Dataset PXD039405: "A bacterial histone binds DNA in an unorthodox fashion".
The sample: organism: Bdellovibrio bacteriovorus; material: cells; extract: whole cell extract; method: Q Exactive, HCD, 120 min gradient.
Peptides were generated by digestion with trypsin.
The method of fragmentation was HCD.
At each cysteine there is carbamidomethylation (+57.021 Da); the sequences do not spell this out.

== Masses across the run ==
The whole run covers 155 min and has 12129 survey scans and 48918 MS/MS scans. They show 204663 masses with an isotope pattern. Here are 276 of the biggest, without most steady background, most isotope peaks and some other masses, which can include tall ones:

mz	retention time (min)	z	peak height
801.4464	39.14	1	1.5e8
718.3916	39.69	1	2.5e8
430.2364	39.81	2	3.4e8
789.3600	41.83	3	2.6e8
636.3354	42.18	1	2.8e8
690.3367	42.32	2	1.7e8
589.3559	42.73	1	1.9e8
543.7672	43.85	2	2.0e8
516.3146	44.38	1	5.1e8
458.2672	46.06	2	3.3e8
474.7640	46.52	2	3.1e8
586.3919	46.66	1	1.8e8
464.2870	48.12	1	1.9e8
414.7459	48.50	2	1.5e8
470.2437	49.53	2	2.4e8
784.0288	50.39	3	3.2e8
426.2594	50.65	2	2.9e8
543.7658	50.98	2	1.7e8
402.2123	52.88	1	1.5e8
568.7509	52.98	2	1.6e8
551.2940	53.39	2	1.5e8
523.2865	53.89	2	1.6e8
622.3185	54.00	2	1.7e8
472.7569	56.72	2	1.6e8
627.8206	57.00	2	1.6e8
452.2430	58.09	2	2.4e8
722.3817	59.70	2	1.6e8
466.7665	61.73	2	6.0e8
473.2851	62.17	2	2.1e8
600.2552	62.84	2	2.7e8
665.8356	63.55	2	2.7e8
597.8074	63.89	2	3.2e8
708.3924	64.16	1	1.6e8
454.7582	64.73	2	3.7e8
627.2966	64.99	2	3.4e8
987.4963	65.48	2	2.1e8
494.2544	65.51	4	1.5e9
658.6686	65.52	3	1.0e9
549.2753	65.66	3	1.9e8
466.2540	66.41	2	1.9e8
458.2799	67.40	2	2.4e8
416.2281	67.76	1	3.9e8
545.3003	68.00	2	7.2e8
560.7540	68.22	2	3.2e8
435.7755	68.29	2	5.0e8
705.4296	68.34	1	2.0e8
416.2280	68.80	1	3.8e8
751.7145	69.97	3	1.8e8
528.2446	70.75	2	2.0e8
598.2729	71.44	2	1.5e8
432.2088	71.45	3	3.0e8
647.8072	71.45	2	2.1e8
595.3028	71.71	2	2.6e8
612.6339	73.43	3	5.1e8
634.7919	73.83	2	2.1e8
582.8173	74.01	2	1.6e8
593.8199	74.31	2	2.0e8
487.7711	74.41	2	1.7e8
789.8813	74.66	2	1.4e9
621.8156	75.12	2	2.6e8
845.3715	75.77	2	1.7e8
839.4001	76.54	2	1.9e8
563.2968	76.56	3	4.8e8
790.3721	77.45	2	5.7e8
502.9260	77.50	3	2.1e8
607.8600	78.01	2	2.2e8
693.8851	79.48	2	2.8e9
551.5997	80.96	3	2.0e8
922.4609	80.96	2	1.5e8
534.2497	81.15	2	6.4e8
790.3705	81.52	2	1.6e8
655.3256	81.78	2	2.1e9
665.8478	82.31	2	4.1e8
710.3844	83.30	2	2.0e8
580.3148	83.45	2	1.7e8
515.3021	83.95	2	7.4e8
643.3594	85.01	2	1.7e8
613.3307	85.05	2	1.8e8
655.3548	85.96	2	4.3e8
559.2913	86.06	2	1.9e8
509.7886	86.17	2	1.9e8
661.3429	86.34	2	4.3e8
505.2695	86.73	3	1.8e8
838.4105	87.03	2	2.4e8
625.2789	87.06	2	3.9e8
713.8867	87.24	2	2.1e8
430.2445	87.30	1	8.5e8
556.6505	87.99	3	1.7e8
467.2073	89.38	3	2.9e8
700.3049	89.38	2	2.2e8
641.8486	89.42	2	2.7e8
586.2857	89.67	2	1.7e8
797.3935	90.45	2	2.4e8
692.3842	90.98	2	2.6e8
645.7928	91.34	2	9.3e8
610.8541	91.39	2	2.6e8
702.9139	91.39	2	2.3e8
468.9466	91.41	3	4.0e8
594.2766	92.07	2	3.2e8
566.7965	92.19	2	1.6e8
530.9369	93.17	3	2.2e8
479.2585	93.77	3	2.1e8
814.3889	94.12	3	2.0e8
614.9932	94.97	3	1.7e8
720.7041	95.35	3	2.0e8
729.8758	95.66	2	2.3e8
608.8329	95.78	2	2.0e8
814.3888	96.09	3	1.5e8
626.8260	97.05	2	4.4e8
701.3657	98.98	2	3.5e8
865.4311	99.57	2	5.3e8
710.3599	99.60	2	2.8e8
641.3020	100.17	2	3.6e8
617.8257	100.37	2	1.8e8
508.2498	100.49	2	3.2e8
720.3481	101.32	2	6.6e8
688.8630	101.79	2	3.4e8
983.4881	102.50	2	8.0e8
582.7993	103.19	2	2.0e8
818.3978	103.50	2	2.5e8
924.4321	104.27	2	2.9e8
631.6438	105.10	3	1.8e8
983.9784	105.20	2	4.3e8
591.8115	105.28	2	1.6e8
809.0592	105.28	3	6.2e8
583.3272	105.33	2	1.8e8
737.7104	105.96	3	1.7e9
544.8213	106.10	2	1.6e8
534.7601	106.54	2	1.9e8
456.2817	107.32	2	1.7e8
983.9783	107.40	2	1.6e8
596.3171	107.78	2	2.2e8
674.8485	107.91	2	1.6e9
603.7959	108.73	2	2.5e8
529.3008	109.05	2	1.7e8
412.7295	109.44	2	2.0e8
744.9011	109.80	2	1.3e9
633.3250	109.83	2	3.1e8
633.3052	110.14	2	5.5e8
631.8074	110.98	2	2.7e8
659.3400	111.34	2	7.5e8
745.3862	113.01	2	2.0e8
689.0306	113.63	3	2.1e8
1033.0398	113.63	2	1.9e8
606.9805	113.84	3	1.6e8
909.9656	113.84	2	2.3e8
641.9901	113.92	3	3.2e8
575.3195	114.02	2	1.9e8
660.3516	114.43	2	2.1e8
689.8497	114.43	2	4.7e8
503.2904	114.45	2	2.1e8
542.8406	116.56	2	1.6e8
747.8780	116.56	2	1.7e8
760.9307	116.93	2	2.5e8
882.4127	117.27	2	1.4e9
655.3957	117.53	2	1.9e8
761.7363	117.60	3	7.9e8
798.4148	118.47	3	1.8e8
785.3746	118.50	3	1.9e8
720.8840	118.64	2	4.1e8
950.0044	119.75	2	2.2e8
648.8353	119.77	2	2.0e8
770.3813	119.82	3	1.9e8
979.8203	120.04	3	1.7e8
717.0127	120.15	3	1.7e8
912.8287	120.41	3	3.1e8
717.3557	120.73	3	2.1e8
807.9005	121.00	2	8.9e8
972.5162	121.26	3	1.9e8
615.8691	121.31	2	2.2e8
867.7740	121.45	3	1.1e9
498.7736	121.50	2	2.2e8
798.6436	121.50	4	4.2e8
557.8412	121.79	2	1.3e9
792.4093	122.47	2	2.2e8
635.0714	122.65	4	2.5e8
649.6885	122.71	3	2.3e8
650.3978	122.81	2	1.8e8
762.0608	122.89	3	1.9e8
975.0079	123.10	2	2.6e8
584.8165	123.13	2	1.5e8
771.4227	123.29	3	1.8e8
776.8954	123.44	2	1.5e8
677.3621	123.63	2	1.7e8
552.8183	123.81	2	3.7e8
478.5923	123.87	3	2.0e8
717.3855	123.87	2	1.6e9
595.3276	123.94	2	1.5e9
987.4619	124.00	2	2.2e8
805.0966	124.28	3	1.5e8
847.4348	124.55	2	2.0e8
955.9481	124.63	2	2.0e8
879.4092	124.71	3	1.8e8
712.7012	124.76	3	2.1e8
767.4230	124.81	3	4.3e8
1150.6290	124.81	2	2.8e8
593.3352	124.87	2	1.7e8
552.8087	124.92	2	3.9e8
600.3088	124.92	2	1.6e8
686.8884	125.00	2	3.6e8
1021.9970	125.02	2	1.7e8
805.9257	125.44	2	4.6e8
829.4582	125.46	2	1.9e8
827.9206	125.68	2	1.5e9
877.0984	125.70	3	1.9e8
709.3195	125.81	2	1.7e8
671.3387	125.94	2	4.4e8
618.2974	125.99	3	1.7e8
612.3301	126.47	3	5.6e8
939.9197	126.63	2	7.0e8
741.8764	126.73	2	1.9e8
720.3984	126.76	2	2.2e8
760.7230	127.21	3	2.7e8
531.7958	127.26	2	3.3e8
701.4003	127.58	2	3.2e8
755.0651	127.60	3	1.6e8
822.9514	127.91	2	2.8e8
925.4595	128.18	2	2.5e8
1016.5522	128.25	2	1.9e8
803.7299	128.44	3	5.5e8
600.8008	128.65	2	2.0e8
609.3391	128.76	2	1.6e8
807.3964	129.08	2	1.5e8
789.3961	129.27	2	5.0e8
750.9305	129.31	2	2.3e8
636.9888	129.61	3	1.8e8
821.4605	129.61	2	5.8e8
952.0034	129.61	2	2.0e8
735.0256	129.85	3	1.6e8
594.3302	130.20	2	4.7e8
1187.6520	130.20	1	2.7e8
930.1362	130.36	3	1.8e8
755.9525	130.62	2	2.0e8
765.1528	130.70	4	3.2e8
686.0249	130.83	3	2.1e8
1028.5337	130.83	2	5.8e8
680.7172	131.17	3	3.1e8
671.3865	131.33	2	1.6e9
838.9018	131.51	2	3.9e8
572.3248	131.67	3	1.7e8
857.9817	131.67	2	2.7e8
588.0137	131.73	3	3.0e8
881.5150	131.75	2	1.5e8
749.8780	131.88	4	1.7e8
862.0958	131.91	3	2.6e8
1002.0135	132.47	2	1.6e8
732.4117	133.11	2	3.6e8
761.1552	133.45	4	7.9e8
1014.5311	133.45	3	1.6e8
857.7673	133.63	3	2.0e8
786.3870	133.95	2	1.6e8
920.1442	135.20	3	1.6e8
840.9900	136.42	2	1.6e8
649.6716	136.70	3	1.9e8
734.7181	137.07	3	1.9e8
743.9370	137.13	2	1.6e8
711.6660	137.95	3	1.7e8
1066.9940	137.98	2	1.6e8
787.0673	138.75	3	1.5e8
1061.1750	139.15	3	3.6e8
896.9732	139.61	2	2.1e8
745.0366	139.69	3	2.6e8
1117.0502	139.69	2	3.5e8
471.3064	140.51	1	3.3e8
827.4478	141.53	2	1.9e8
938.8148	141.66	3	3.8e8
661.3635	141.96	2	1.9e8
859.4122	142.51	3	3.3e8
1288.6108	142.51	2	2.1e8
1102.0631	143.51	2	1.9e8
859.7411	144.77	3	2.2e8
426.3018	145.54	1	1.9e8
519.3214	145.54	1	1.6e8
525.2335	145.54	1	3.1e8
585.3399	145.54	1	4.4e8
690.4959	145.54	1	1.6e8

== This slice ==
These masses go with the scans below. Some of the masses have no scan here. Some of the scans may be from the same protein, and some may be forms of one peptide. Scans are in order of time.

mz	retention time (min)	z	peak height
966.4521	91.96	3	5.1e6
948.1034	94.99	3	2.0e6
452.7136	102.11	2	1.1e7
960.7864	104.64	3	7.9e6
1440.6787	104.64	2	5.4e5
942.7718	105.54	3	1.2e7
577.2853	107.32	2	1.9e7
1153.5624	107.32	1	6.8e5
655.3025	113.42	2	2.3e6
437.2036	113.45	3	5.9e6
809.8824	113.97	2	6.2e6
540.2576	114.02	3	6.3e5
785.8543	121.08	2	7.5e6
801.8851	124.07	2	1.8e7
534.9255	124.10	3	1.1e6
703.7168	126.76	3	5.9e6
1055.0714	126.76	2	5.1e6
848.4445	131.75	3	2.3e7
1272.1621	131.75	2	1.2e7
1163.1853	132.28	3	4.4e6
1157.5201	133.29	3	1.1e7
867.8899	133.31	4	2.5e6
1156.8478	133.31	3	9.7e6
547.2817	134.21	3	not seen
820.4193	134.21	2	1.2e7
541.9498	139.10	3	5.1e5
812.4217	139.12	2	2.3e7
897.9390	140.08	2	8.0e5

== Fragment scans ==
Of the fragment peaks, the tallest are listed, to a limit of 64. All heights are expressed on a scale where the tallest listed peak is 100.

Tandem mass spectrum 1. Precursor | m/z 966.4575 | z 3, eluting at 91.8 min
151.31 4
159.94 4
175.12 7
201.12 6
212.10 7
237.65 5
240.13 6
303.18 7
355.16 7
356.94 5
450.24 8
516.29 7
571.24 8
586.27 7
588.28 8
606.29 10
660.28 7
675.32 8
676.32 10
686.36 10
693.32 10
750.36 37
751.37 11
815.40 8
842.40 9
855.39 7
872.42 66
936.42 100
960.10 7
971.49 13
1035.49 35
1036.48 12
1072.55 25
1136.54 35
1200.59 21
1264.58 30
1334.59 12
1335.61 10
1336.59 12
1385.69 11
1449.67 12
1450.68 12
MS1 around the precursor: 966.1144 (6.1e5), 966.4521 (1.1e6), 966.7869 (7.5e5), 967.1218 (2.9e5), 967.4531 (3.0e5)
Likeliest peptide: GSLGYQSPEQTDAIGGAGATVGESM[Oxidation]NVQR isolated at M+1 (probable)
From: Alginate export domain-containing protein (Bd3348, Q6MI29)
Interpreted peaks: y8 (936.42); y8-CH4SO (872.42); y6 (750.36); y9 (1035.49); y10 (1136.54); y12 (1264.58); y12-CH4SO (1200.59); y9-CH4SO (971.49); y15 M+1 (1450.68); y15 (1449.67); b13 (1334.59); y6-CH4SO (686.36); b6 (606.29); b7 (693.32); b7-H2O M+1 (676.32); y13 (1335.61); b7-H2O (675.32); b6-H2O (588.28); internal PEQTD (571.24); y7-CH4SO (815.40); y2 (303.18); y1 (175.12); p-H2O+++ (960.10); internal PEQ (355.16); y4 (516.29); internal SL (201.12); b3-H2O (240.13)

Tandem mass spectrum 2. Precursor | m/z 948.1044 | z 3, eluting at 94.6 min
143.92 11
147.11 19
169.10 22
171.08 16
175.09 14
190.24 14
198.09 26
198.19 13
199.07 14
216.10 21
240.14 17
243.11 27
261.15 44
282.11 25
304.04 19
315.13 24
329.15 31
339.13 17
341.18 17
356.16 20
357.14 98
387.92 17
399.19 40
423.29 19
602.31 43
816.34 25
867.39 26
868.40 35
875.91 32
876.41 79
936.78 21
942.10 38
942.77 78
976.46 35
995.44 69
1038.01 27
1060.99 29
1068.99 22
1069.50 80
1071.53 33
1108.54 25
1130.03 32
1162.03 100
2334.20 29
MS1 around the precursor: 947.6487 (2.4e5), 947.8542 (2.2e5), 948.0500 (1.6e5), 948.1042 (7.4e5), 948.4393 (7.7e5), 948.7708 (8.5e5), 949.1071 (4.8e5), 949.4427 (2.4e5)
Likeliest peptide: QSTGFGQGESISTM[Oxidation]GLHLQYENAENK (probable)
From: Alginate export domain-containing protein (Bd3348, Q6MI29)
Interpreted peaks: b4-NH3 (357.14); y24+++ (876.41); y8 (995.44); y2 (261.15); p-H2O+++ (942.10); y15++ (875.91); b20-H2O++ (1060.99); internal GQG (243.11); y7 (867.39); b2-H2O (198.09); y9 (1108.54); internal QGE (315.13); y19++ (1068.99); b2 (216.10); b4-H2O (356.16); y1 (147.11); b2-NH3 (199.07)

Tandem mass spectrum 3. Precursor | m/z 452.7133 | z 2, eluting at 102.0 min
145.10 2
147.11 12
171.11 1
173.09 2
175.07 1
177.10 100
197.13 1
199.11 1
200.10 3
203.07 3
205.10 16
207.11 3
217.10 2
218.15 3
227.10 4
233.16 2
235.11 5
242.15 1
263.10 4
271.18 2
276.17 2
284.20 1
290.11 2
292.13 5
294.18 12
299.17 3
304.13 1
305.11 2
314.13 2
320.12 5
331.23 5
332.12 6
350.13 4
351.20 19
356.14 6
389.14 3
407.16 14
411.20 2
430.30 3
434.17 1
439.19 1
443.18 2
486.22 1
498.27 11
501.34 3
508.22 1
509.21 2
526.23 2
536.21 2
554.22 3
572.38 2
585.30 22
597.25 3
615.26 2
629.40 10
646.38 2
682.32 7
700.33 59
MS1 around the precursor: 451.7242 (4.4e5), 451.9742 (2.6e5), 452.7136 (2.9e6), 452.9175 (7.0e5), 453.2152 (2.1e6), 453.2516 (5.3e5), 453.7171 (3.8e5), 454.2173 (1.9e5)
Likeliest peptide: GFDSFGFK (secure)
From: Alginate export domain-containing protein (Bd3348, Q6MI29)
Interpreted peaks: a2 (177.10); y6 (700.33); y5 (585.30); y3 (351.20); b2 (205.10); b4 (407.16); y2 (294.18); y1 (147.11); y4 (498.27); y6-H2O (682.32); internal FDS-H2O (332.12); a3 (292.13); b3 (320.12); internal SF (235.11); internal FD (263.10); internal FDS (350.13); b4-H2O (389.14); internal SF-CO (207.11); b5 (554.22); internal DS (203.07); y2-H2O (276.17); a5 (526.23); b5-H2O (536.21); internal SF-H2O (217.10); internal DS-CO (175.07)
Probably mixed in: TASPEEIGAAVLAK (3+, m/z 452.92): b2 (173.09); y2 (218.15); y3 (331.23); y4 (430.30); b5 (486.22); y5 (501.34); y6 (572.38); b6 (615.26); y7 (629.40)

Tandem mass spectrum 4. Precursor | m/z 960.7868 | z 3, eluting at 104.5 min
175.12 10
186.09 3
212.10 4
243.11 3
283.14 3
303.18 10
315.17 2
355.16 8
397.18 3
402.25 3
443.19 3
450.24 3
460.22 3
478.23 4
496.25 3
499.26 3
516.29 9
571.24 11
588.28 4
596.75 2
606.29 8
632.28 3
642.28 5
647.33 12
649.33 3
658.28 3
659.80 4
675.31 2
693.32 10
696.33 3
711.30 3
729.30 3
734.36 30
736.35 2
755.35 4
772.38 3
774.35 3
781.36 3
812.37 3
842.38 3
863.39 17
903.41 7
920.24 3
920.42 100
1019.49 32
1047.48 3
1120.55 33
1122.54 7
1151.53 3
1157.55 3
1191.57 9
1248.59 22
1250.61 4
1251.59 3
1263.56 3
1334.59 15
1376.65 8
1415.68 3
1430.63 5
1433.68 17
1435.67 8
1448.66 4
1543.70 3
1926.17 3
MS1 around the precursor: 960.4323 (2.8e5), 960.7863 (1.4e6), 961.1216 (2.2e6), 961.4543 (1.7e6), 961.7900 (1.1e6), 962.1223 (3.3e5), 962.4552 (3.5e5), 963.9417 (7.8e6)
Likeliest peptide: GSLGYQSPEQTDAIGGAGATVGESMNVQR (secure)
From: Alginate export domain-containing protein (Bd3348, Q6MI29)
Interpreted peaks: y8 (920.42); y10 (1120.55); y9 (1019.49); y6 (734.36); y12 (1248.59); y15 (1433.68); y7 (863.39); b13 (1334.59); y5 (647.33); internal PEQTD (571.24); y2 (303.18); b7 (693.32); y1 (175.12); y11 (1191.57); y4 (516.29); b6 (606.29); internal PEQ (355.16); y14 (1376.65); y8-NH3 (903.41); b14-NH3 (1430.63); b6-H2O (588.28); b5 (478.23); y15-H2O (1415.68); a5 (450.24); y3 (402.25); b10 (1047.48); b5-H2O (460.22); b16-H2O (1543.70); b12 (1263.56); internal GGAG (243.11); internal GGA (186.09); y4-NH3 (499.26); b7-H2O (675.31); b4 (315.17)

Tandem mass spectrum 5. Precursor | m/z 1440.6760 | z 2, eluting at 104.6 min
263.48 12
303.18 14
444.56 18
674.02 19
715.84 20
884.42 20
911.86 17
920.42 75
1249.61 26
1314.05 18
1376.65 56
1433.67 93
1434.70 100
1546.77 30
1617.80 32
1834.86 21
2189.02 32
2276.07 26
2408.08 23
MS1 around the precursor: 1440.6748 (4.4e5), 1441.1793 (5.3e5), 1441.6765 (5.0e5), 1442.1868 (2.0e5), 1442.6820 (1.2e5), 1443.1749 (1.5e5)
Same neutral mass as scan 4, in a different charge state and at about the same time. The peaks in common include that scan's y2, y8, y14 and y15.
Likeliest peptide: GSLGYQSPEQTDAIGGAGATVGESMNVQR (uncertain)
From: Alginate export domain-containing protein (Bd3348, Q6MI29), if the peptide is right
Interpreted peaks: y15 (1433.67); y8 (920.42); y14 (1376.65); y17 (1617.80); y16 (1546.77); y2 (303.18)

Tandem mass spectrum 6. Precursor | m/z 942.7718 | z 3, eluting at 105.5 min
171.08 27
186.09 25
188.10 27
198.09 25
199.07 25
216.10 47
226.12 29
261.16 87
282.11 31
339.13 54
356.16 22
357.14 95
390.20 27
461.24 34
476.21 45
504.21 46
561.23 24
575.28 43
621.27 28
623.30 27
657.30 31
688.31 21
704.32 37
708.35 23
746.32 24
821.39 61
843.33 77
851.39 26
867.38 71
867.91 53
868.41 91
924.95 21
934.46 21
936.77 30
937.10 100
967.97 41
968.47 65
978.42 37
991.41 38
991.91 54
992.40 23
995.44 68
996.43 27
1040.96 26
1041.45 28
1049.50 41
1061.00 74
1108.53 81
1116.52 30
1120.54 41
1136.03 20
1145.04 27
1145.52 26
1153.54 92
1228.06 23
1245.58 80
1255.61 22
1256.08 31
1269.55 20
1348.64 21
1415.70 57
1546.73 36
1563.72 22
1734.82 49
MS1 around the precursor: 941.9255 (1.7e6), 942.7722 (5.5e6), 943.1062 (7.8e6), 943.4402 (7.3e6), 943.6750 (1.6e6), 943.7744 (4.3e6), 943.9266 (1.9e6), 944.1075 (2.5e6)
Against scan 2, the neutral mass is about 16.00 Da lighter. The peaks in common include scan 2's b2, y2, y7, y8 and y9. Shifted by that mass, divided by the ion's charge: scan 2's y15++ to 867.91, y19++ to 1061.00.
Likeliest peptide: QSTGFGQGESISTMGLHLQYENAENK (secure)
From: Alginate export domain-containing protein (Bd3348, Q6MI29)
Interpreted peaks: p-NH3+++ (937.10); b4-NH3 (357.14); y21++ (1153.54); y15++ M+1 (868.41); y2 (261.16); y9 (1108.53); y10 (1245.58); y19++ (1061.00); y7 (867.38); y8 (995.44); y17++ M+1 (968.47); y12 (1415.70); y15++ (867.91); y15 (1734.82); b2 (216.10); b5-NH3 (504.21); y5 (575.28); y17++ (967.97); y8-NH3 (978.42); y6 (704.32); y13 (1546.73); y4 (461.24); p-H2O+++ (936.77); y20-NH3++ (1116.52); y3 (390.20); a2 (188.10); y21-NH3++ (1145.04); y10++ (623.30); b17-NH3++ (851.39); b2-NH3 (199.07); b2-H2O (198.09); internal GQ (186.09); b8-NH3 (746.32); b6-NH3 (561.23); y12++ (708.35); b16-H2O (1563.72); b4-H2O (356.16); b7-H2O (688.31)

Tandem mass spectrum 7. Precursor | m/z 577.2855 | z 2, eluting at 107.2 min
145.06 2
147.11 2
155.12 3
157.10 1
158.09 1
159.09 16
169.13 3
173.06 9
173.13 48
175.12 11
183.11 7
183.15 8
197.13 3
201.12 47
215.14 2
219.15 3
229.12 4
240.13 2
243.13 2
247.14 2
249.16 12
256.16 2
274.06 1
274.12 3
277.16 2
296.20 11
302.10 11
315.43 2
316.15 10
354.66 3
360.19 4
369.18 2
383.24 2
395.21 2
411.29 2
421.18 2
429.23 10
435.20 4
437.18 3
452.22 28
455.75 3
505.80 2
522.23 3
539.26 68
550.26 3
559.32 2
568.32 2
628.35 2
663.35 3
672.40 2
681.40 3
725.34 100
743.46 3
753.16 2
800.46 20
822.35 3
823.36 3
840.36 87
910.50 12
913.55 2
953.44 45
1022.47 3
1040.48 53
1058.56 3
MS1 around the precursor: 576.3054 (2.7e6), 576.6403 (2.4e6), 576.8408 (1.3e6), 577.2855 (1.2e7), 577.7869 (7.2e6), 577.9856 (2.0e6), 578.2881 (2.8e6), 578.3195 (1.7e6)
Likeliest peptide: LSLDWSGGYR (secure)
From: Alginate export domain-containing protein (Bd3348, Q6MI29)
Interpreted peaks: y6 (725.34); y7 (840.36); y5 (539.26); y9 (1040.48); a2 (173.13); b2 (201.12); y8 (953.44); y4 (452.22); imm. W (159.09); y1 (175.12); b3-H2O (296.20); internal SLD (316.15); b4 (429.23); b2-H2O (183.11); y4-NH3 (435.20); internal LD (229.12); y9-H2O (1022.47); y6-NH3++ (354.66); y7-H2O (822.35); internal WS (274.12); y5-NH3 (522.23); y3 (395.21); internal SG (145.06); y1-NH3 (158.09)

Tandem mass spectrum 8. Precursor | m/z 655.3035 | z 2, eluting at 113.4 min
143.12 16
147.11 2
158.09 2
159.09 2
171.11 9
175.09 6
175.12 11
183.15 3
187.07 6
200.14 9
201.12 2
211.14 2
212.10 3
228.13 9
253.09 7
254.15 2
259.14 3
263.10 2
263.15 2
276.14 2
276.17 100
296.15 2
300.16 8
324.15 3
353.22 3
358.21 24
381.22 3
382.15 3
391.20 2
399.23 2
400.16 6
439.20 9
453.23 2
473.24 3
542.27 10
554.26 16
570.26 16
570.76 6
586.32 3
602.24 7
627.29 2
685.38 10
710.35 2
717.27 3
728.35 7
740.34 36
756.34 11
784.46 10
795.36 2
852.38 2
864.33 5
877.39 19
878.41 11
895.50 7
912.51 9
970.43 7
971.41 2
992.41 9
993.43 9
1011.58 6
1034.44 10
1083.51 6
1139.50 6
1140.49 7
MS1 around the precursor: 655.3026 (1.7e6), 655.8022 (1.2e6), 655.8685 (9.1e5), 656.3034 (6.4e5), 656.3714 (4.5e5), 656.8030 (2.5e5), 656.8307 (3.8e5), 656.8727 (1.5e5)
Likeliest peptide: GLFDHWYDTR (secure)
From: Alginate export domain-containing protein (Bd3348, Q6MI29)
Interpreted peaks: y2 (276.17); y5 (740.34); y6 (877.39); b5 (570.26); a2 (143.12); y4 (554.26); y1 (175.12); b6 (756.34); b8 (1034.44); a5 (542.27); y7 (992.41); y6++ (439.20); b2 (171.11); internal DH (253.09); a6 (728.35); internal DHWY (602.24); y8 M+1 (1140.49); internal FDH (400.16); y8 (1139.50); internal HW (324.15); y2-NH3 (259.14); imm. W (159.09); y3 (391.20); internal HW-CO (296.15); y1-NH3 (158.09); internal FD (263.10)
Probably mixed in: EGIVQVVLDPNK (2+, m/z 655.87): y1 (147.11); b2 (187.07); b3 (300.16); y3 (358.21); y4 (473.24); y6 (685.38); y7 (784.46); y8 (912.51); y9 (1011.58)

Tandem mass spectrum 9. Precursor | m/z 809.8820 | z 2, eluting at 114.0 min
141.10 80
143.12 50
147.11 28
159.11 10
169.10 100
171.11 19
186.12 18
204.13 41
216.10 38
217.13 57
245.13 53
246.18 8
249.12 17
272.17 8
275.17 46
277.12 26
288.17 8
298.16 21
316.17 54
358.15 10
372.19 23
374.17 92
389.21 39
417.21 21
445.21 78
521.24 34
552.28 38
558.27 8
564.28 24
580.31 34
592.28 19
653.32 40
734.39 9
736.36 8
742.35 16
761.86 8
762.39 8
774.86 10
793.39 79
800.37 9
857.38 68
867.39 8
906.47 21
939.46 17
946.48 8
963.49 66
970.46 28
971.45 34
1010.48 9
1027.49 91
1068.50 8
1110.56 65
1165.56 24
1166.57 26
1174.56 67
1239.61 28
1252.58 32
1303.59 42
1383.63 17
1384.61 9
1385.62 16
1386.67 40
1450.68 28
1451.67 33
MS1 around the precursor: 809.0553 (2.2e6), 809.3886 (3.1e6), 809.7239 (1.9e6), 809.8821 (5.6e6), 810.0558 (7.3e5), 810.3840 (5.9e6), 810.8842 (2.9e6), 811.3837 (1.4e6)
Likeliest peptide: APFEFGLGM[Oxidation]TYNAGK (secure)
From: Alginate export domain-containing protein (Bd3348, Q6MI29)
Interpreted peaks: b2 (169.10); internal PFE (374.17); y10 (1027.49); a2 (141.10); y8-CH4SO (793.39); b4 (445.21); y8 (857.38); y11 (1174.56); y10-CH4SO (963.49); y11-CH4SO (1110.56); internal PF-CO (217.13); b3 (316.17); internal PF (245.13); internal GL-CO (143.12); y3 (275.17); y12 (1303.59); y2 (204.13); y13-CH4SO (1386.67); y6 (653.32); y4 (389.21); y5 (552.28); internal PFEF (521.24); y13 M+1 (1451.67); y1 (147.11); y12-CH4SO (1239.61); y9 (970.46); y13 (1450.68); internal FE (277.12); a5 (564.28); y4-NH3 (372.19); b3-H2O (298.16); a4 (417.21); y9-CH4SO (906.47); b5 (592.28); internal GL (171.11); y2-H2O (186.12); internal FE-CO (249.12); y7 (800.37); a7 (734.39); b7 (762.39); y7-CH4SO (736.36); a3 (288.17)

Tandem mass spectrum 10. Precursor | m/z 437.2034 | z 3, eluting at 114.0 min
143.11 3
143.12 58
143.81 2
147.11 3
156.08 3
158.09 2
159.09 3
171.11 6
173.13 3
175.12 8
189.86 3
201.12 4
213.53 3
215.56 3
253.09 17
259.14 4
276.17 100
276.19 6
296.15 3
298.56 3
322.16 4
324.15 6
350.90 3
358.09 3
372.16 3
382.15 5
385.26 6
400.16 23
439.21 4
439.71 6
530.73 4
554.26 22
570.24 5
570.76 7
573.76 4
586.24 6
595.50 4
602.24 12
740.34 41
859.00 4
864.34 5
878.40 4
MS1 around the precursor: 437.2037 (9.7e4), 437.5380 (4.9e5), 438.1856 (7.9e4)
Same neutral mass as scan 8, in a different charge state. The peaks in common include that scan's b2, y1, y2, y4, y5 and y6++.
Likeliest peptide: GLFDHWYDTR (secure)
From: Alginate export domain-containing protein (Bd3348, Q6MI29)
Interpreted peaks: y2 (276.17); a2 (143.12); y5 (740.34); internal FDH (400.16); y4 (554.26); internal DH (253.09); internal DHWY (602.24); y1 (175.12); b2 (171.11); internal HW (324.15); internal FDHW (586.24); y8++ (570.24); y2-NH3 (259.14); y6++ (439.21); internal HW-CO (296.15); imm. W (159.09); y1-NH3 (158.09)

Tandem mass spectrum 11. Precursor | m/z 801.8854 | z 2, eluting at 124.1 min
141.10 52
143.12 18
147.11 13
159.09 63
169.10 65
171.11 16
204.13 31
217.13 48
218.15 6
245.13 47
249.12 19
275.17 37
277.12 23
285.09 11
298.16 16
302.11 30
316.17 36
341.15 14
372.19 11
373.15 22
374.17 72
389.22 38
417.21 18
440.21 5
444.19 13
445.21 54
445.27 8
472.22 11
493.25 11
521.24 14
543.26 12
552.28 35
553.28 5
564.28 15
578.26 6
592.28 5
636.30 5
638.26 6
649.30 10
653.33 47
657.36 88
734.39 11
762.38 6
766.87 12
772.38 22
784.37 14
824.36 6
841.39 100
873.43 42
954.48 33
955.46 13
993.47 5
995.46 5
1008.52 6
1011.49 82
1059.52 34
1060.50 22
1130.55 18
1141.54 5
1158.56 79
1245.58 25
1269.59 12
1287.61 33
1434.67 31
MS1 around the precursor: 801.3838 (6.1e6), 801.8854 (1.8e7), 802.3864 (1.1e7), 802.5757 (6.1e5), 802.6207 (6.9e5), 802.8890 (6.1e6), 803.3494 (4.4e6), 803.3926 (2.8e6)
Against scan 9, this peptide measures about 15.99 Da lighter. Shared peaks include scan 9's b5, b7, y1, y2, y3, y4, y5 and y6. Shifted by that mass: that scan's y7 to 784.37, y8 to 841.39, y9 to 954.48, y10 to 1011.49, y11 to 1158.56.
Likeliest peptide: APFEFGLGMTYNAGK (secure)
From: Alginate export domain-containing protein (Bd3348, Q6MI29)
Interpreted peaks: y8 (841.39); y10 (1011.49); y11 (1158.56); internal PFE (374.17); b2 (169.10); b4 (445.21); a2 (141.10); internal PF-CO (217.13); internal PF (245.13); y6 (653.33); y4 (389.22); y3 (275.17); b3 (316.17); y5 (552.28); y9 (954.48); y12 (1287.61); y2 (204.13); y13 (1434.67); internal FE (277.12); internal FE-CO (249.12); internal GL-CO (143.12); a4 (417.21); internal GL (171.11); b3-H2O (298.16); a5 (564.28); y7 (784.37); internal PFEF (521.24); y1 (147.11); y12-H2O (1269.59); a7 (734.39); y4-NH3 (372.19); b6 (649.30); b7 (762.38); internal PFEFG (578.26); y8-NH3 (824.36); y11-NH3 (1141.54); b5 (592.28); y6-NH3 (636.30)

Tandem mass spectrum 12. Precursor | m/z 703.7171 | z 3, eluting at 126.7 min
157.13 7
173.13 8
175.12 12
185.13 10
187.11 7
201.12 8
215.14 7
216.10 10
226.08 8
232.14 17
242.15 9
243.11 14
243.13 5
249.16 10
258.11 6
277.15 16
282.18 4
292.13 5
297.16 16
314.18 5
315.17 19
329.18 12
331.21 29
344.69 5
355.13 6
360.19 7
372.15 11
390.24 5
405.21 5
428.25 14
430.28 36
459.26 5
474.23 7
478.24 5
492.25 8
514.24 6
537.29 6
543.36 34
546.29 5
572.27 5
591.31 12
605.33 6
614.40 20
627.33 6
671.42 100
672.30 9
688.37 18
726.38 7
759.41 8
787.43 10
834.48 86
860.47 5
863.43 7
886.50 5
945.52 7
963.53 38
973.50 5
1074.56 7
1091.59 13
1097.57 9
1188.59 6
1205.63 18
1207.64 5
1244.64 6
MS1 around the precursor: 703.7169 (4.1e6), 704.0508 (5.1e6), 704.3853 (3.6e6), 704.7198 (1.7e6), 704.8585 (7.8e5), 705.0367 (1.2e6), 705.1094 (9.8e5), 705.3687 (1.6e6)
Likeliest peptide: VSQLYLTVNQEYGALVVGR (secure)
From: Alginate export domain-containing protein (Bd3348, Q6MI29)
Interpreted peaks: y7 (671.42); y8 (834.48); y9 (963.53); y4 (430.28); y5 (543.36); y3 (331.21); y6 (614.40); b3 (315.17); y11 (1205.63); y2 (232.14); b3-H2O (297.16); internal LY (277.15); b4 (428.25); internal NQ (243.11); y10 (1091.59); b5 (591.31); y1 (175.12); internal SQL (329.18); internal NQE (372.15); internal SQ (216.10); internal LY-CO (249.16); internal AL (185.13); b7-H2O (787.43); internal QL (242.15); internal TV (201.12); internal TV-CO (173.13); internal SQLY (492.25); internal LT (215.14); y9-H2O (945.52); b2 (187.11); internal AL-CO (157.13); y10-NH3 (1074.56); y11-NH3 (1188.59); y10-H2O++ (537.29); internal QE (258.11); internal LYL (390.24); b8-H2O (886.50); internal QLY (405.21); internal YGA (292.13); y10++ (546.29)

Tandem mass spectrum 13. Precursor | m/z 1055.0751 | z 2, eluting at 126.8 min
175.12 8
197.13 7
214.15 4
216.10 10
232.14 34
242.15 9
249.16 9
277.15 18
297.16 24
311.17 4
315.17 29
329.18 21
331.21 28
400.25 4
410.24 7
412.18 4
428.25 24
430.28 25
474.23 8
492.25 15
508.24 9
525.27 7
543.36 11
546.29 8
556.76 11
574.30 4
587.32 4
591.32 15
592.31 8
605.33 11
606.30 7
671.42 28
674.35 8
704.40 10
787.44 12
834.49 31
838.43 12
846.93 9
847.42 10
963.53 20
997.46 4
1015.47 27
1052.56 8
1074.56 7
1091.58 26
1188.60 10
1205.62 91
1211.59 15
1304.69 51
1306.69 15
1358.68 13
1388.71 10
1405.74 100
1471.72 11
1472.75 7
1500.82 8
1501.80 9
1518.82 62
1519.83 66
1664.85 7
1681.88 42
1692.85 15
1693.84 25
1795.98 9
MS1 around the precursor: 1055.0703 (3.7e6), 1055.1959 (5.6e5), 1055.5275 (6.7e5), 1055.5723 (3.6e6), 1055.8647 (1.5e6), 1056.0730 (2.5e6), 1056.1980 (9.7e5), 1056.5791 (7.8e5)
The same neutral mass as scan 12, in a different charge state and at about the same time. Recurring here: that scan's y4, y5, y7, y8, y9, y10, y10++ and y11.
Likeliest peptide: VSQLYLTVNQEYGALVVGR (secure)
From: Alginate export domain-containing protein (Bd3348, Q6MI29)
Interpreted peaks: y13 (1405.74); y11 (1205.62); y14 M+1 (1519.83); y14 (1518.82); y12 (1304.69); y15 (1681.88); y2 (232.14); y8 (834.49); b3 (315.17); y7 (671.42); y3 (331.21); y10 (1091.58); y4 (430.28); b3-H2O (297.16); b4 (428.25); internal SQL (329.18); y9 (963.53); internal LY (277.15); internal SQLY (492.25); b5 (591.32); b7-H2O (787.44); y5 (543.36); y13-NH3 (1388.71); internal SQ (216.10); y11-NH3 (1188.60); b6 (704.40); internal QL (242.15); y14-NH3 (1501.80); internal LY-CO (249.16); y14-H2O (1500.82); y1 (175.12); y10++ (546.29); y10-NH3 (1074.56); b4-H2O (410.24); y15-NH3 (1664.85); internal SQL-H2O (311.17); a4 (400.25); internal QL-CO (214.15)

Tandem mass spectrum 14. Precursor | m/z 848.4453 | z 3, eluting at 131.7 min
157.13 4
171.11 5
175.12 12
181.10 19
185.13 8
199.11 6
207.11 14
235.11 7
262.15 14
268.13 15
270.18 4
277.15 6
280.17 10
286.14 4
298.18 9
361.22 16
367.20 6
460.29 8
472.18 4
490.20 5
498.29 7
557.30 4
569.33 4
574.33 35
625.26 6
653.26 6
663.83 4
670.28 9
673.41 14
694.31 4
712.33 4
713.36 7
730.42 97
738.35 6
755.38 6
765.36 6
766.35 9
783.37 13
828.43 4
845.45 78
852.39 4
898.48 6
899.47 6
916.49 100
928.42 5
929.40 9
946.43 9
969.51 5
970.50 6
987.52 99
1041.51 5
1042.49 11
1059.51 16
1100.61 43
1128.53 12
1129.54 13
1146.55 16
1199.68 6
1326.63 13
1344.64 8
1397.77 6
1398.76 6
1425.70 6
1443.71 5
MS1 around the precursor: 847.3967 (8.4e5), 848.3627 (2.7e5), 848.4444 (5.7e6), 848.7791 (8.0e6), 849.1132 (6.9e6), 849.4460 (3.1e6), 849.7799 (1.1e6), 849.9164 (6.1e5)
Likeliest peptide: AYGTNYLYLSPTVIAADGVNVVSR (secure)
From: Alginate export domain-containing protein (Bd3348, Q6MI29)
Interpreted peaks: y9 (916.49); y10 (987.52); y7 (730.42); y8 (845.45); y11 (1100.61); y5 (574.33); internal PT-H2O (181.10); b10 (1146.55); b9 (1059.51); y3 (361.22); internal SPT-H2O (268.13); y6 (673.41); y2 (262.15); a2 (207.11); b7 (783.37); b12-H2O (1326.63); b10-H2O M+1 (1129.54); b10-H2O (1128.53); y1 (175.12); b9-NH3 (1042.49); internal LSP-H2O (280.17); b8 (946.43); internal LSP (298.18); b6 (670.28); b7-NH3 (766.35); b8-NH3 (929.40); internal IA (185.13); y4 (460.29); b12 (1344.64); b2 (235.11); b7-H2O (765.36); y12 (1199.68); y10-NH3 (970.50); y14 (1397.77); b6-NH3 (653.26); b13-H2O (1425.70); y9-H2O (898.48); internal YL (277.15); a7 (755.38); internal PT (199.11); y10-H2O (969.51); b8-H2O (928.42); b13 (1443.71); b9-H2O (1041.51); internal PT-CO (171.11); b5-NH3 (490.20); y5-NH3 (557.30); internal SPT (286.14); internal IA-CO (157.13)

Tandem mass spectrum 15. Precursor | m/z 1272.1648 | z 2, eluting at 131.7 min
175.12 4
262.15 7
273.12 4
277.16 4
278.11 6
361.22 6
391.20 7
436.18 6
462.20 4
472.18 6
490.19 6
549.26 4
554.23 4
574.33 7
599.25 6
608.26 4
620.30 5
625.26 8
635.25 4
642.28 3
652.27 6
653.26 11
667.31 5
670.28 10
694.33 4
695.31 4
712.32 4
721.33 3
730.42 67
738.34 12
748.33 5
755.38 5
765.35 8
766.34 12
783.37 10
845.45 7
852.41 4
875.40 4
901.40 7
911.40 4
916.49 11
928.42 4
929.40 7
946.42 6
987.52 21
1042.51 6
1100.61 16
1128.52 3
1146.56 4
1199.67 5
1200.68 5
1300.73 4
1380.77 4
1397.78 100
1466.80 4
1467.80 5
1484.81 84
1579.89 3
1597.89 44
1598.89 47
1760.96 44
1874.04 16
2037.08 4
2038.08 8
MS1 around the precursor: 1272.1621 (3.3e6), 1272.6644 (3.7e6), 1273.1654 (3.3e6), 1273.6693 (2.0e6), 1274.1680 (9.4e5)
The same neutral mass as scan 14, at another charge and at about the same time. The peaks in common include that scan's y5, y7, y8, y9, y10, y11, y12 and y14.
Likeliest peptide: AYGTNYLYLSPTVIAADGVNVVSR (secure)
From: Alginate export domain-containing protein (Bd3348, Q6MI29)
Interpreted peaks: y14 (1397.78); y15 (1484.81); y7 (730.42); y16 M+1 (1598.89); y17 (1760.96); y16 (1597.89); y10 (987.52); y11 (1100.61); y18 (1874.04); b7-NH3 (766.34); y9 (916.49); b6-NH3 (653.26); b6 (670.28); b7 (783.37); b7-H2O (765.35); y2 (262.15); y8 (845.45); y5 (574.33); b8-NH3 (929.40); internal NYL (391.20); b5-NH3 (490.19); b8 (946.42); y3 (361.22); b6-H2O (652.27); internal NY (278.11); internal YGTN (436.18); y15-NH3 (1467.80); y12 M+1 (1200.68); y12 (1199.67); b8-H2O (928.42); y13 (1300.73); y1 (175.12); internal YL (277.16); b10 (1146.56); internal GTN (273.12); y15-H2O (1466.80); a6 (642.28); y16-H2O (1579.89)

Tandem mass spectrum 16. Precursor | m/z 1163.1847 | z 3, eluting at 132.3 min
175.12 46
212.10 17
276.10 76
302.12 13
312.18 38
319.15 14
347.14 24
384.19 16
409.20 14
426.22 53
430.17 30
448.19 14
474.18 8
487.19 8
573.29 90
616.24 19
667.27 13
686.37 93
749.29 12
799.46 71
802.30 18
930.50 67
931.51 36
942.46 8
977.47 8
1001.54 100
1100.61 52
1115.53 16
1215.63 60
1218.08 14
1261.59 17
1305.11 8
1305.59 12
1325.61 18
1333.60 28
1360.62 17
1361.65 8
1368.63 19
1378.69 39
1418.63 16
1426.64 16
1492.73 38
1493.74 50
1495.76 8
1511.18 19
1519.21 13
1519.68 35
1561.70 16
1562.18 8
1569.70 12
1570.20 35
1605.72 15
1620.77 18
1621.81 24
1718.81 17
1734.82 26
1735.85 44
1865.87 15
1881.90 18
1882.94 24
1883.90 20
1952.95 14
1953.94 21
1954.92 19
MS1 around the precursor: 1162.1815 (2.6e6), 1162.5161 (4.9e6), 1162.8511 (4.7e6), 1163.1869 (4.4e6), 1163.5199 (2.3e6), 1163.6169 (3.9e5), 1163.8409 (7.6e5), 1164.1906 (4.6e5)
Likeliest peptide: AGM[Oxidation]ATGEDAGSSGFGGYAFN[Deamidated]QNYDVAMLLFNHR isolated at M+2 (uncertain); AGM[Oxidation]ATGEDAGSSGFGGYAFNQNYDVAMLLFNHR isolated at M+3 (uncertain)
From: Alginate export domain-containing protein (Bd3348, Q6MI29)
Interpreted peaks, assuming the first: y8 (1001.54); y5 (686.37); y4 (573.29); b3 (276.10); y6 (799.46); y7 (930.50); y10 (1215.63); y3 (426.22); y9 (1100.61); y12 M+1 (1493.74); y1 (175.12); y14 (1735.85); y11 (1378.69); y12 (1492.73); y2 (312.18); y28++ (1519.68); y29++ (1570.20); b5-H2O (430.17); y24++ (1333.60); b4 (347.14); y16 (1953.94); b7-H2O (616.24); y28-NH3++ (1511.18); y13 (1620.77); b9-H2O (802.30); y14-NH3 (1718.81); y22++ (1261.59); y25-NH3++ (1360.62); b3-CH4SO (212.10); y26++ (1426.64); b5-CH4SO (384.19); y29-NH3++ (1561.70); y15-NH3 (1865.87); y30++ (1605.72); y21++ (1218.08); y3-NH3 (409.20); b5 (448.19); a4 (319.15); b8 (749.29); b6-H2O (487.19); y16++ (977.47); y23++ (1305.11); y11-NH3 (1361.65)

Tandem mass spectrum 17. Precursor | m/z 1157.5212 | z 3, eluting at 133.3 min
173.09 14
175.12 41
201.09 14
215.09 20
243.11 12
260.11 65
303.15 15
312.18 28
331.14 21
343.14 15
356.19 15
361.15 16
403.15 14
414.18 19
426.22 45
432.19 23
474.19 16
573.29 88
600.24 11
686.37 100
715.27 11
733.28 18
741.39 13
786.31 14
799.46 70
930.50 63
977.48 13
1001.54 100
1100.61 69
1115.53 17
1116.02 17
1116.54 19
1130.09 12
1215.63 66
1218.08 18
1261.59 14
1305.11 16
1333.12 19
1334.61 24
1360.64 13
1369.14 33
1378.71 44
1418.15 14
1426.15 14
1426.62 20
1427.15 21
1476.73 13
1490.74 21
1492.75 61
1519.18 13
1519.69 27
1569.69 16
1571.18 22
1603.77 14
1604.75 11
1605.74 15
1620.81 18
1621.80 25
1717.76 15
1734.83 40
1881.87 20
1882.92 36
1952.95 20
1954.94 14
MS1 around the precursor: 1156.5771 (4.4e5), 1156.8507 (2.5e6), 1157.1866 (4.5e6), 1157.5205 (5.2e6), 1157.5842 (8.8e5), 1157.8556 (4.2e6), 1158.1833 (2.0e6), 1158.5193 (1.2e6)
Likeliest peptide: AGMATGEDAGSSGFGGYAFNQNYDVAMLLFNHR isolated at M+2 (secure)
From: Alginate export domain-containing protein (Bd3348, Q6MI29)
Interpreted peaks: y8 (1001.54); y5 (686.37); y4 (573.29); y6 (799.46); y9 (1100.61); y10 (1215.63); b3 (260.11); y7 (930.50); y12 (1492.75); y3 (426.22); y11 (1378.71); y1 (175.12); y14 (1734.83); y2 (312.18); y28++ M+1 (1519.69); y13 M+1 (1621.80); b5 (432.19); b4 (331.14); y16 (1952.95); y24++ (1333.12); b5-H2O (414.18); b8 (733.28); y13 (1620.81); y19++ (1115.53); internal GMAT (361.15); y29++ (1569.69); a4 (303.15); internal TGED (403.15); y26++ (1426.15); internal AT (173.09); b9-H2O (786.31); y13-NH3 (1603.77); y28++ (1519.18); internal NQ (243.11); b7-H2O (600.24); b8-H2O (715.27)

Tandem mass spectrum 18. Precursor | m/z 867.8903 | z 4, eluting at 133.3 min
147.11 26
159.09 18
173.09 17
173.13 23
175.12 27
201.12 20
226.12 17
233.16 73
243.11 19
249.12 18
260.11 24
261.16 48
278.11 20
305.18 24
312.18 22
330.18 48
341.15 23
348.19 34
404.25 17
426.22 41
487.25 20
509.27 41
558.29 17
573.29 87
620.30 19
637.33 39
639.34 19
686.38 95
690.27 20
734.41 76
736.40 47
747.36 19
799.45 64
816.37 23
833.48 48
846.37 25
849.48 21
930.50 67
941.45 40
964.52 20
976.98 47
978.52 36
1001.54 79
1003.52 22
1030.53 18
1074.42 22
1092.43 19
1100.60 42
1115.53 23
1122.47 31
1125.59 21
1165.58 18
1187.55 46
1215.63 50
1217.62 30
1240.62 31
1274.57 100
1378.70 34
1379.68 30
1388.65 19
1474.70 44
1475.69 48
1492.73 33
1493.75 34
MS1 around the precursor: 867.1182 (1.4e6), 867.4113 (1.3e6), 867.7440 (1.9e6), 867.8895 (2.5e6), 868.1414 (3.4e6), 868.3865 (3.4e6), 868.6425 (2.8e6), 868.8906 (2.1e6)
Likeliest peptide: AGMATGEDAGSSGFGGYAFNQNYDVAMLLFNHR (secure)
From: Alginate export domain-containing protein (Bd3348, Q6MI29)
Interpreted peaks: y5 (686.38); y4 (573.29); y8 (1001.54); internal LF-CO (233.16); y7 (930.50); y6 (799.45); y10 (1215.63); y12-NH3 (1475.69); internal LF (261.16); y16++ (976.98); y12-H2O (1474.70); y9 (1100.60); y3 (426.22); y15++ (941.45); y11 (1378.70); y12 M+1 (1493.75); y12 (1492.73); y1 (175.12); b3 (260.11); y19++ (1115.53); y2 (312.18); b13-H2O (1074.42); internal NY (278.11); internal NQ (243.11); b13 (1092.43); internal AT (173.09)

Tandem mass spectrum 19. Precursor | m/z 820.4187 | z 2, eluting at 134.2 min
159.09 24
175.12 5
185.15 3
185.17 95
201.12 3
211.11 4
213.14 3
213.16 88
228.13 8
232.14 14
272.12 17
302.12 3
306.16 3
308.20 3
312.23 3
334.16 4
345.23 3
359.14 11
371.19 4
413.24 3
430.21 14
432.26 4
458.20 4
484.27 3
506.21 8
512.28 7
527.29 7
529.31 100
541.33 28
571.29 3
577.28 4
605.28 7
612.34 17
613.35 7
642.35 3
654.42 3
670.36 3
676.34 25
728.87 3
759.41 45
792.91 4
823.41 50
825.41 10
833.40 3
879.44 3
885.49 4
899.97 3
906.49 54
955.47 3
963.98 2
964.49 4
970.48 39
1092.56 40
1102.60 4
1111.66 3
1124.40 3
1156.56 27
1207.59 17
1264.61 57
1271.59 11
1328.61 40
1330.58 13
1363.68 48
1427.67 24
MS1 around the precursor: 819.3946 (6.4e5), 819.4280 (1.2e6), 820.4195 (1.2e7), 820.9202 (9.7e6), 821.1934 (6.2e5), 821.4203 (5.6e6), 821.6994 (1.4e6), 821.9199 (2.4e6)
Likeliest peptide: IVVGDWFFM[Oxidation]PSLGR (secure)
From: Alginate export domain-containing protein (Bd3348, Q6MI29)
Interpreted peaks: y5 (529.31); a2 (185.17); b2 (213.16); y11-CH4SO (1264.61); y8-CH4SO (906.49); y7 (823.41); y12-CH4SO (1363.68); y7-CH4SO (759.41); y9-CH4SO (1092.56); y11 (1328.61); y8 (970.48); y9 (1156.56); y6 (676.34); y12 (1427.67); imm. W (159.09); y10-CH4SO (1207.59); internal VGD (272.12); y6-CH4SO (612.34); y2 (232.14); y10 (1271.59); internal GDW (359.14); internal GDWF (506.21); y5-NH3 (512.28); y1 (175.12); internal WF (334.16); internal VGDW (458.20); b8 (964.49); y4 (432.26); internal VVGD (371.19); b5 (484.27); b6 (670.36); b3 (312.23); internal WF-CO (306.16); y3 (345.23); internal DW (302.12); internal SL (201.12)

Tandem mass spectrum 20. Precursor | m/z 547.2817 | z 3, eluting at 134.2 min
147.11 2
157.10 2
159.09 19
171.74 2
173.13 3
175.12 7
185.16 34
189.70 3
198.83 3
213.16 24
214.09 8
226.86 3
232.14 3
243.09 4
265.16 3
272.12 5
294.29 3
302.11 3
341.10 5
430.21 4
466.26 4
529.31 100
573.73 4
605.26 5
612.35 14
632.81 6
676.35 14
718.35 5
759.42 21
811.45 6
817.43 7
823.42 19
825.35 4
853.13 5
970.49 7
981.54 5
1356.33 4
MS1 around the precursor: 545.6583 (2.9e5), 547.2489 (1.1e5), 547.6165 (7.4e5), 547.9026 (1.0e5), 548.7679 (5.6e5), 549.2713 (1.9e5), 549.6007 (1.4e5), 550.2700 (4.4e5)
Same neutral mass as scan 19, in a different charge state and at about the same time. Shared peaks include that scan's b2, y1, y2, y5, y6, y7 and y8.
Likeliest peptide: IVVGDWFFM[Oxidation]PSLGR (secure)
From: Alginate export domain-containing protein (Bd3348, Q6MI29)
Interpreted peaks: y5 (529.31); a2 (185.16); b2 (213.16); y7-CH4SO (759.42); imm. W (159.09); y7 (823.42); y6-CH4SO (612.35); y6 (676.35); y1 (175.12); b7 (817.43); y8 (970.49); internal VGD (272.12); b5-H2O (466.26); internal DW (302.11); y5++ (265.16); y2 (232.14); internal VG (157.10)

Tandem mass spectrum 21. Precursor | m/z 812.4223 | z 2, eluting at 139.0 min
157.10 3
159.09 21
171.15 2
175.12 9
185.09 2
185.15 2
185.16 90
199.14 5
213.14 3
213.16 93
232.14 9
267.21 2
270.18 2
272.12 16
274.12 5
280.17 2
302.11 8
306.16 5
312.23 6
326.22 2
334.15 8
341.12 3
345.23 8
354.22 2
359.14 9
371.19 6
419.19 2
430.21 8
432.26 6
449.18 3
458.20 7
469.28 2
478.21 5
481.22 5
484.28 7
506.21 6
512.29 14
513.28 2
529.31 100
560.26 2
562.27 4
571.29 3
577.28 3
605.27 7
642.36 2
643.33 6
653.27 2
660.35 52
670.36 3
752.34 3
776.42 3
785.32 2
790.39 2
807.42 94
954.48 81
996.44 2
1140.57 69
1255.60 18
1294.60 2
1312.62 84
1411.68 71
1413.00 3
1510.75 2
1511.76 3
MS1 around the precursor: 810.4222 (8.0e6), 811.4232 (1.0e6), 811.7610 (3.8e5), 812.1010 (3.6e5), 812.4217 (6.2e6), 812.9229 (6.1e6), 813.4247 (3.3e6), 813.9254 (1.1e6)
Against scan 19, this peptide measures about 15.99 Da lighter. Shared peaks include scan 19's b3, b5, b6, y1, y2, y3, y4 and y5. Shifted by that mass: scan 19's y6 to 660.35, y7 to 807.42, y8 to 954.48, y9 to 1140.57, y10 to 1255.60.
Likeliest peptide: IVVGDWFFMPSLGR (secure)
From: Alginate export domain-containing protein (Bd3348, Q6MI29)
Interpreted peaks: y5 (529.31); y7 (807.42); b2 (213.16); a2 (185.16); y11 (1312.62); y8 (954.48); y12 (1411.68); y9 (1140.57); y6 (660.35); imm. W (159.09); y10 (1255.60); internal VGD (272.12); y5-NH3 (512.29); y1 (175.12); internal GDW (359.14); y2 (232.14); y3 (345.23); internal WF (334.15); internal DW (302.11); internal VGDW (458.20); b5 (484.28); internal VVGD (371.19); b3 (312.23); y6-NH3 (643.33); internal GDWF (506.21); y4 (432.26); internal DW-CO (274.12); internal WFF (481.22); internal VV (199.14); internal WF-CO (306.16); y9-NH3++ (562.27); b6 (670.36); internal DWF (449.18); internal VG (157.10); internal VV-CO (171.15); y11-H2O (1294.60); a6 (642.36); y7-NH3 (790.39); y13 (1510.75); internal PS (185.09)

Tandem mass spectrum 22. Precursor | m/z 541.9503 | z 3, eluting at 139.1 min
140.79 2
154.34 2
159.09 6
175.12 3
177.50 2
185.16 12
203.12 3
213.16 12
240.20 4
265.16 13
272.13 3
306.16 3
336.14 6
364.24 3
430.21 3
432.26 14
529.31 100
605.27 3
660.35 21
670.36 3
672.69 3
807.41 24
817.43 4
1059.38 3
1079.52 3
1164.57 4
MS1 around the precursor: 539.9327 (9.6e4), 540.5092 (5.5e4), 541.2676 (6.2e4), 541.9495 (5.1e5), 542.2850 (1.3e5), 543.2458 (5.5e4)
Same neutral mass as scan 21, at another charge and at about the same time. Recurring here: that scan's b2, b6, y1, y4, y5, y6 and y7.
Likeliest peptide: IVVGDWFFMPSLGR (secure)
From: Alginate export domain-containing protein (Bd3348, Q6MI29)
Interpreted peaks: y5 (529.31); y7 (807.41); y6 (660.35); y4 (432.26); y5++ (265.16); a2 (185.16); b2 (213.16); imm. W (159.09); b7 (817.43); b6 (670.36); y1 (175.12); internal VGD (272.13)

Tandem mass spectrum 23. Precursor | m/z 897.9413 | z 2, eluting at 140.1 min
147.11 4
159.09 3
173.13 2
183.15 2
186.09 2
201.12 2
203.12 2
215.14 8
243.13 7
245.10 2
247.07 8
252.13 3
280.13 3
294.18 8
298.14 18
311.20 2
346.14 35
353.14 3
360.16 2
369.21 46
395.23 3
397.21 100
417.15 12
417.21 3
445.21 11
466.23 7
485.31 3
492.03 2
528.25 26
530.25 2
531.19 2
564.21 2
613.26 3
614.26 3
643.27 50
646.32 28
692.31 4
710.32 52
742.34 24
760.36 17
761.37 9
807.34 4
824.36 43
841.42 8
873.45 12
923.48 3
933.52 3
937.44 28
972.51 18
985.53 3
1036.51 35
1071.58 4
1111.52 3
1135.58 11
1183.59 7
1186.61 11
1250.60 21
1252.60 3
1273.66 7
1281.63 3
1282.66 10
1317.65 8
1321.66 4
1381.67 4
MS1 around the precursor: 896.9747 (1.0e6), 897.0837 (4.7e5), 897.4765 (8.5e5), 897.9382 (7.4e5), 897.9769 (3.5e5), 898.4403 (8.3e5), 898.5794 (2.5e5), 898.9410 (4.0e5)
Likeliest peptide: no reliable match

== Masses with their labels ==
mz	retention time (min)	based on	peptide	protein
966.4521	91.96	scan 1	GSLGYQSPEQTDAIGGAGATVGESM[Oxidation]NVQR isolated at M+1	Alginate export domain-containing protein (Q6MI29)
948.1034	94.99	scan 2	QSTGFGQGESISTM[Oxidation]GLHLQYENAENK	Alginate export domain-containing protein (Q6MI29)
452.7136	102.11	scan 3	GFDSFGFK	Alginate export domain-containing protein (Q6MI29)
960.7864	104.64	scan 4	GSLGYQSPEQTDAIGGAGATVGESMNVQR	Alginate export domain-containing protein (Q6MI29)
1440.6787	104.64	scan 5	GSLGYQSPEQTDAIGGAGATVGESMNVQR (uncertain)	Alginate export domain-containing protein (Q6MI29), if the peptide is right
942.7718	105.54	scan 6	QSTGFGQGESISTMGLHLQYENAENK	Alginate export domain-containing protein (Q6MI29)
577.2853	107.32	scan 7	LSLDWSGGYR	Alginate export domain-containing protein (Q6MI29)
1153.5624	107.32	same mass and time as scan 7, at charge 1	LSLDWSGGYR	Alginate export domain-containing protein (Q6MI29)
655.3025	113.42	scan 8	GLFDHWYDTR	Alginate export domain-containing protein (Q6MI29)
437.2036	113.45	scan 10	GLFDHWYDTR	Alginate export domain-containing protein (Q6MI29)
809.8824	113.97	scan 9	APFEFGLGM[Oxidation]TYNAGK	Alginate export domain-containing protein (Q6MI29)
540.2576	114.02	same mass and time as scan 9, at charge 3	APFEFGLGM[Oxidation]TYNAGK	Alginate export domain-containing protein (Q6MI29)
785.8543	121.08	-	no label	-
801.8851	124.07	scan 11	APFEFGLGMTYNAGK	Alginate export domain-containing protein (Q6MI29)
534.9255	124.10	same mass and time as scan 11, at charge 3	APFEFGLGMTYNAGK	Alginate export domain-containing protein (Q6MI29)
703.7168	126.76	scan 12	VSQLYLTVNQEYGALVVGR	Alginate export domain-containing protein (Q6MI29)
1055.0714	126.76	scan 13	VSQLYLTVNQEYGALVVGR	Alginate export domain-containing protein (Q6MI29)
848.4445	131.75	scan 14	AYGTNYLYLSPTVIAADGVNVVSR	Alginate export domain-containing protein (Q6MI29)
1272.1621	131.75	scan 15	AYGTNYLYLSPTVIAADGVNVVSR	Alginate export domain-containing protein (Q6MI29)
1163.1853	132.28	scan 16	AGM[Oxidation]ATGEDAGSSGFGGYAFN[Deamidated]QNYDVAMLLFNHR isolated at M+2 (uncertain)	Alginate export domain-containing protein (Q6MI29)
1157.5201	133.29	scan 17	AGMATGEDAGSSGFGGYAFNQNYDVAMLLFNHR isolated at M+2	Alginate export domain-containing protein (Q6MI29)
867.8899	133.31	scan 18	AGMATGEDAGSSGFGGYAFNQNYDVAMLLFNHR	Alginate export domain-containing protein (Q6MI29)
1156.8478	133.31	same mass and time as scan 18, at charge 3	AGMATGEDAGSSGFGGYAFNQNYDVAMLLFNHR	Alginate export domain-containing protein (Q6MI29)
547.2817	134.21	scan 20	IVVGDWFFM[Oxidation]PSLGR	Alginate export domain-containing protein (Q6MI29)
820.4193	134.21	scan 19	IVVGDWFFM[Oxidation]PSLGR	Alginate export domain-containing protein (Q6MI29)
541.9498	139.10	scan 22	IVVGDWFFMPSLGR	Alginate export domain-containing protein (Q6MI29)
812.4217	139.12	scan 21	IVVGDWFFMPSLGR	Alginate export domain-containing protein (Q6MI29)
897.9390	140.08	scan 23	no label	-

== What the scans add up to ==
- Scans 1, 2, 3, 4, 6, 7, 8, 9, 10, 11, 12, 13, 14, 15, 16, 17, 18, 19, 20, 21 and 22: 10 peptides of Alginate export domain-containing protein (Bd3348, Q6MI29). These scans cover residues 24-33, 52-75, 121-164, 171-184, 186-211, 226-254, 262-269 and 315-347 of its 476 residues. Scan 5 may belong here too.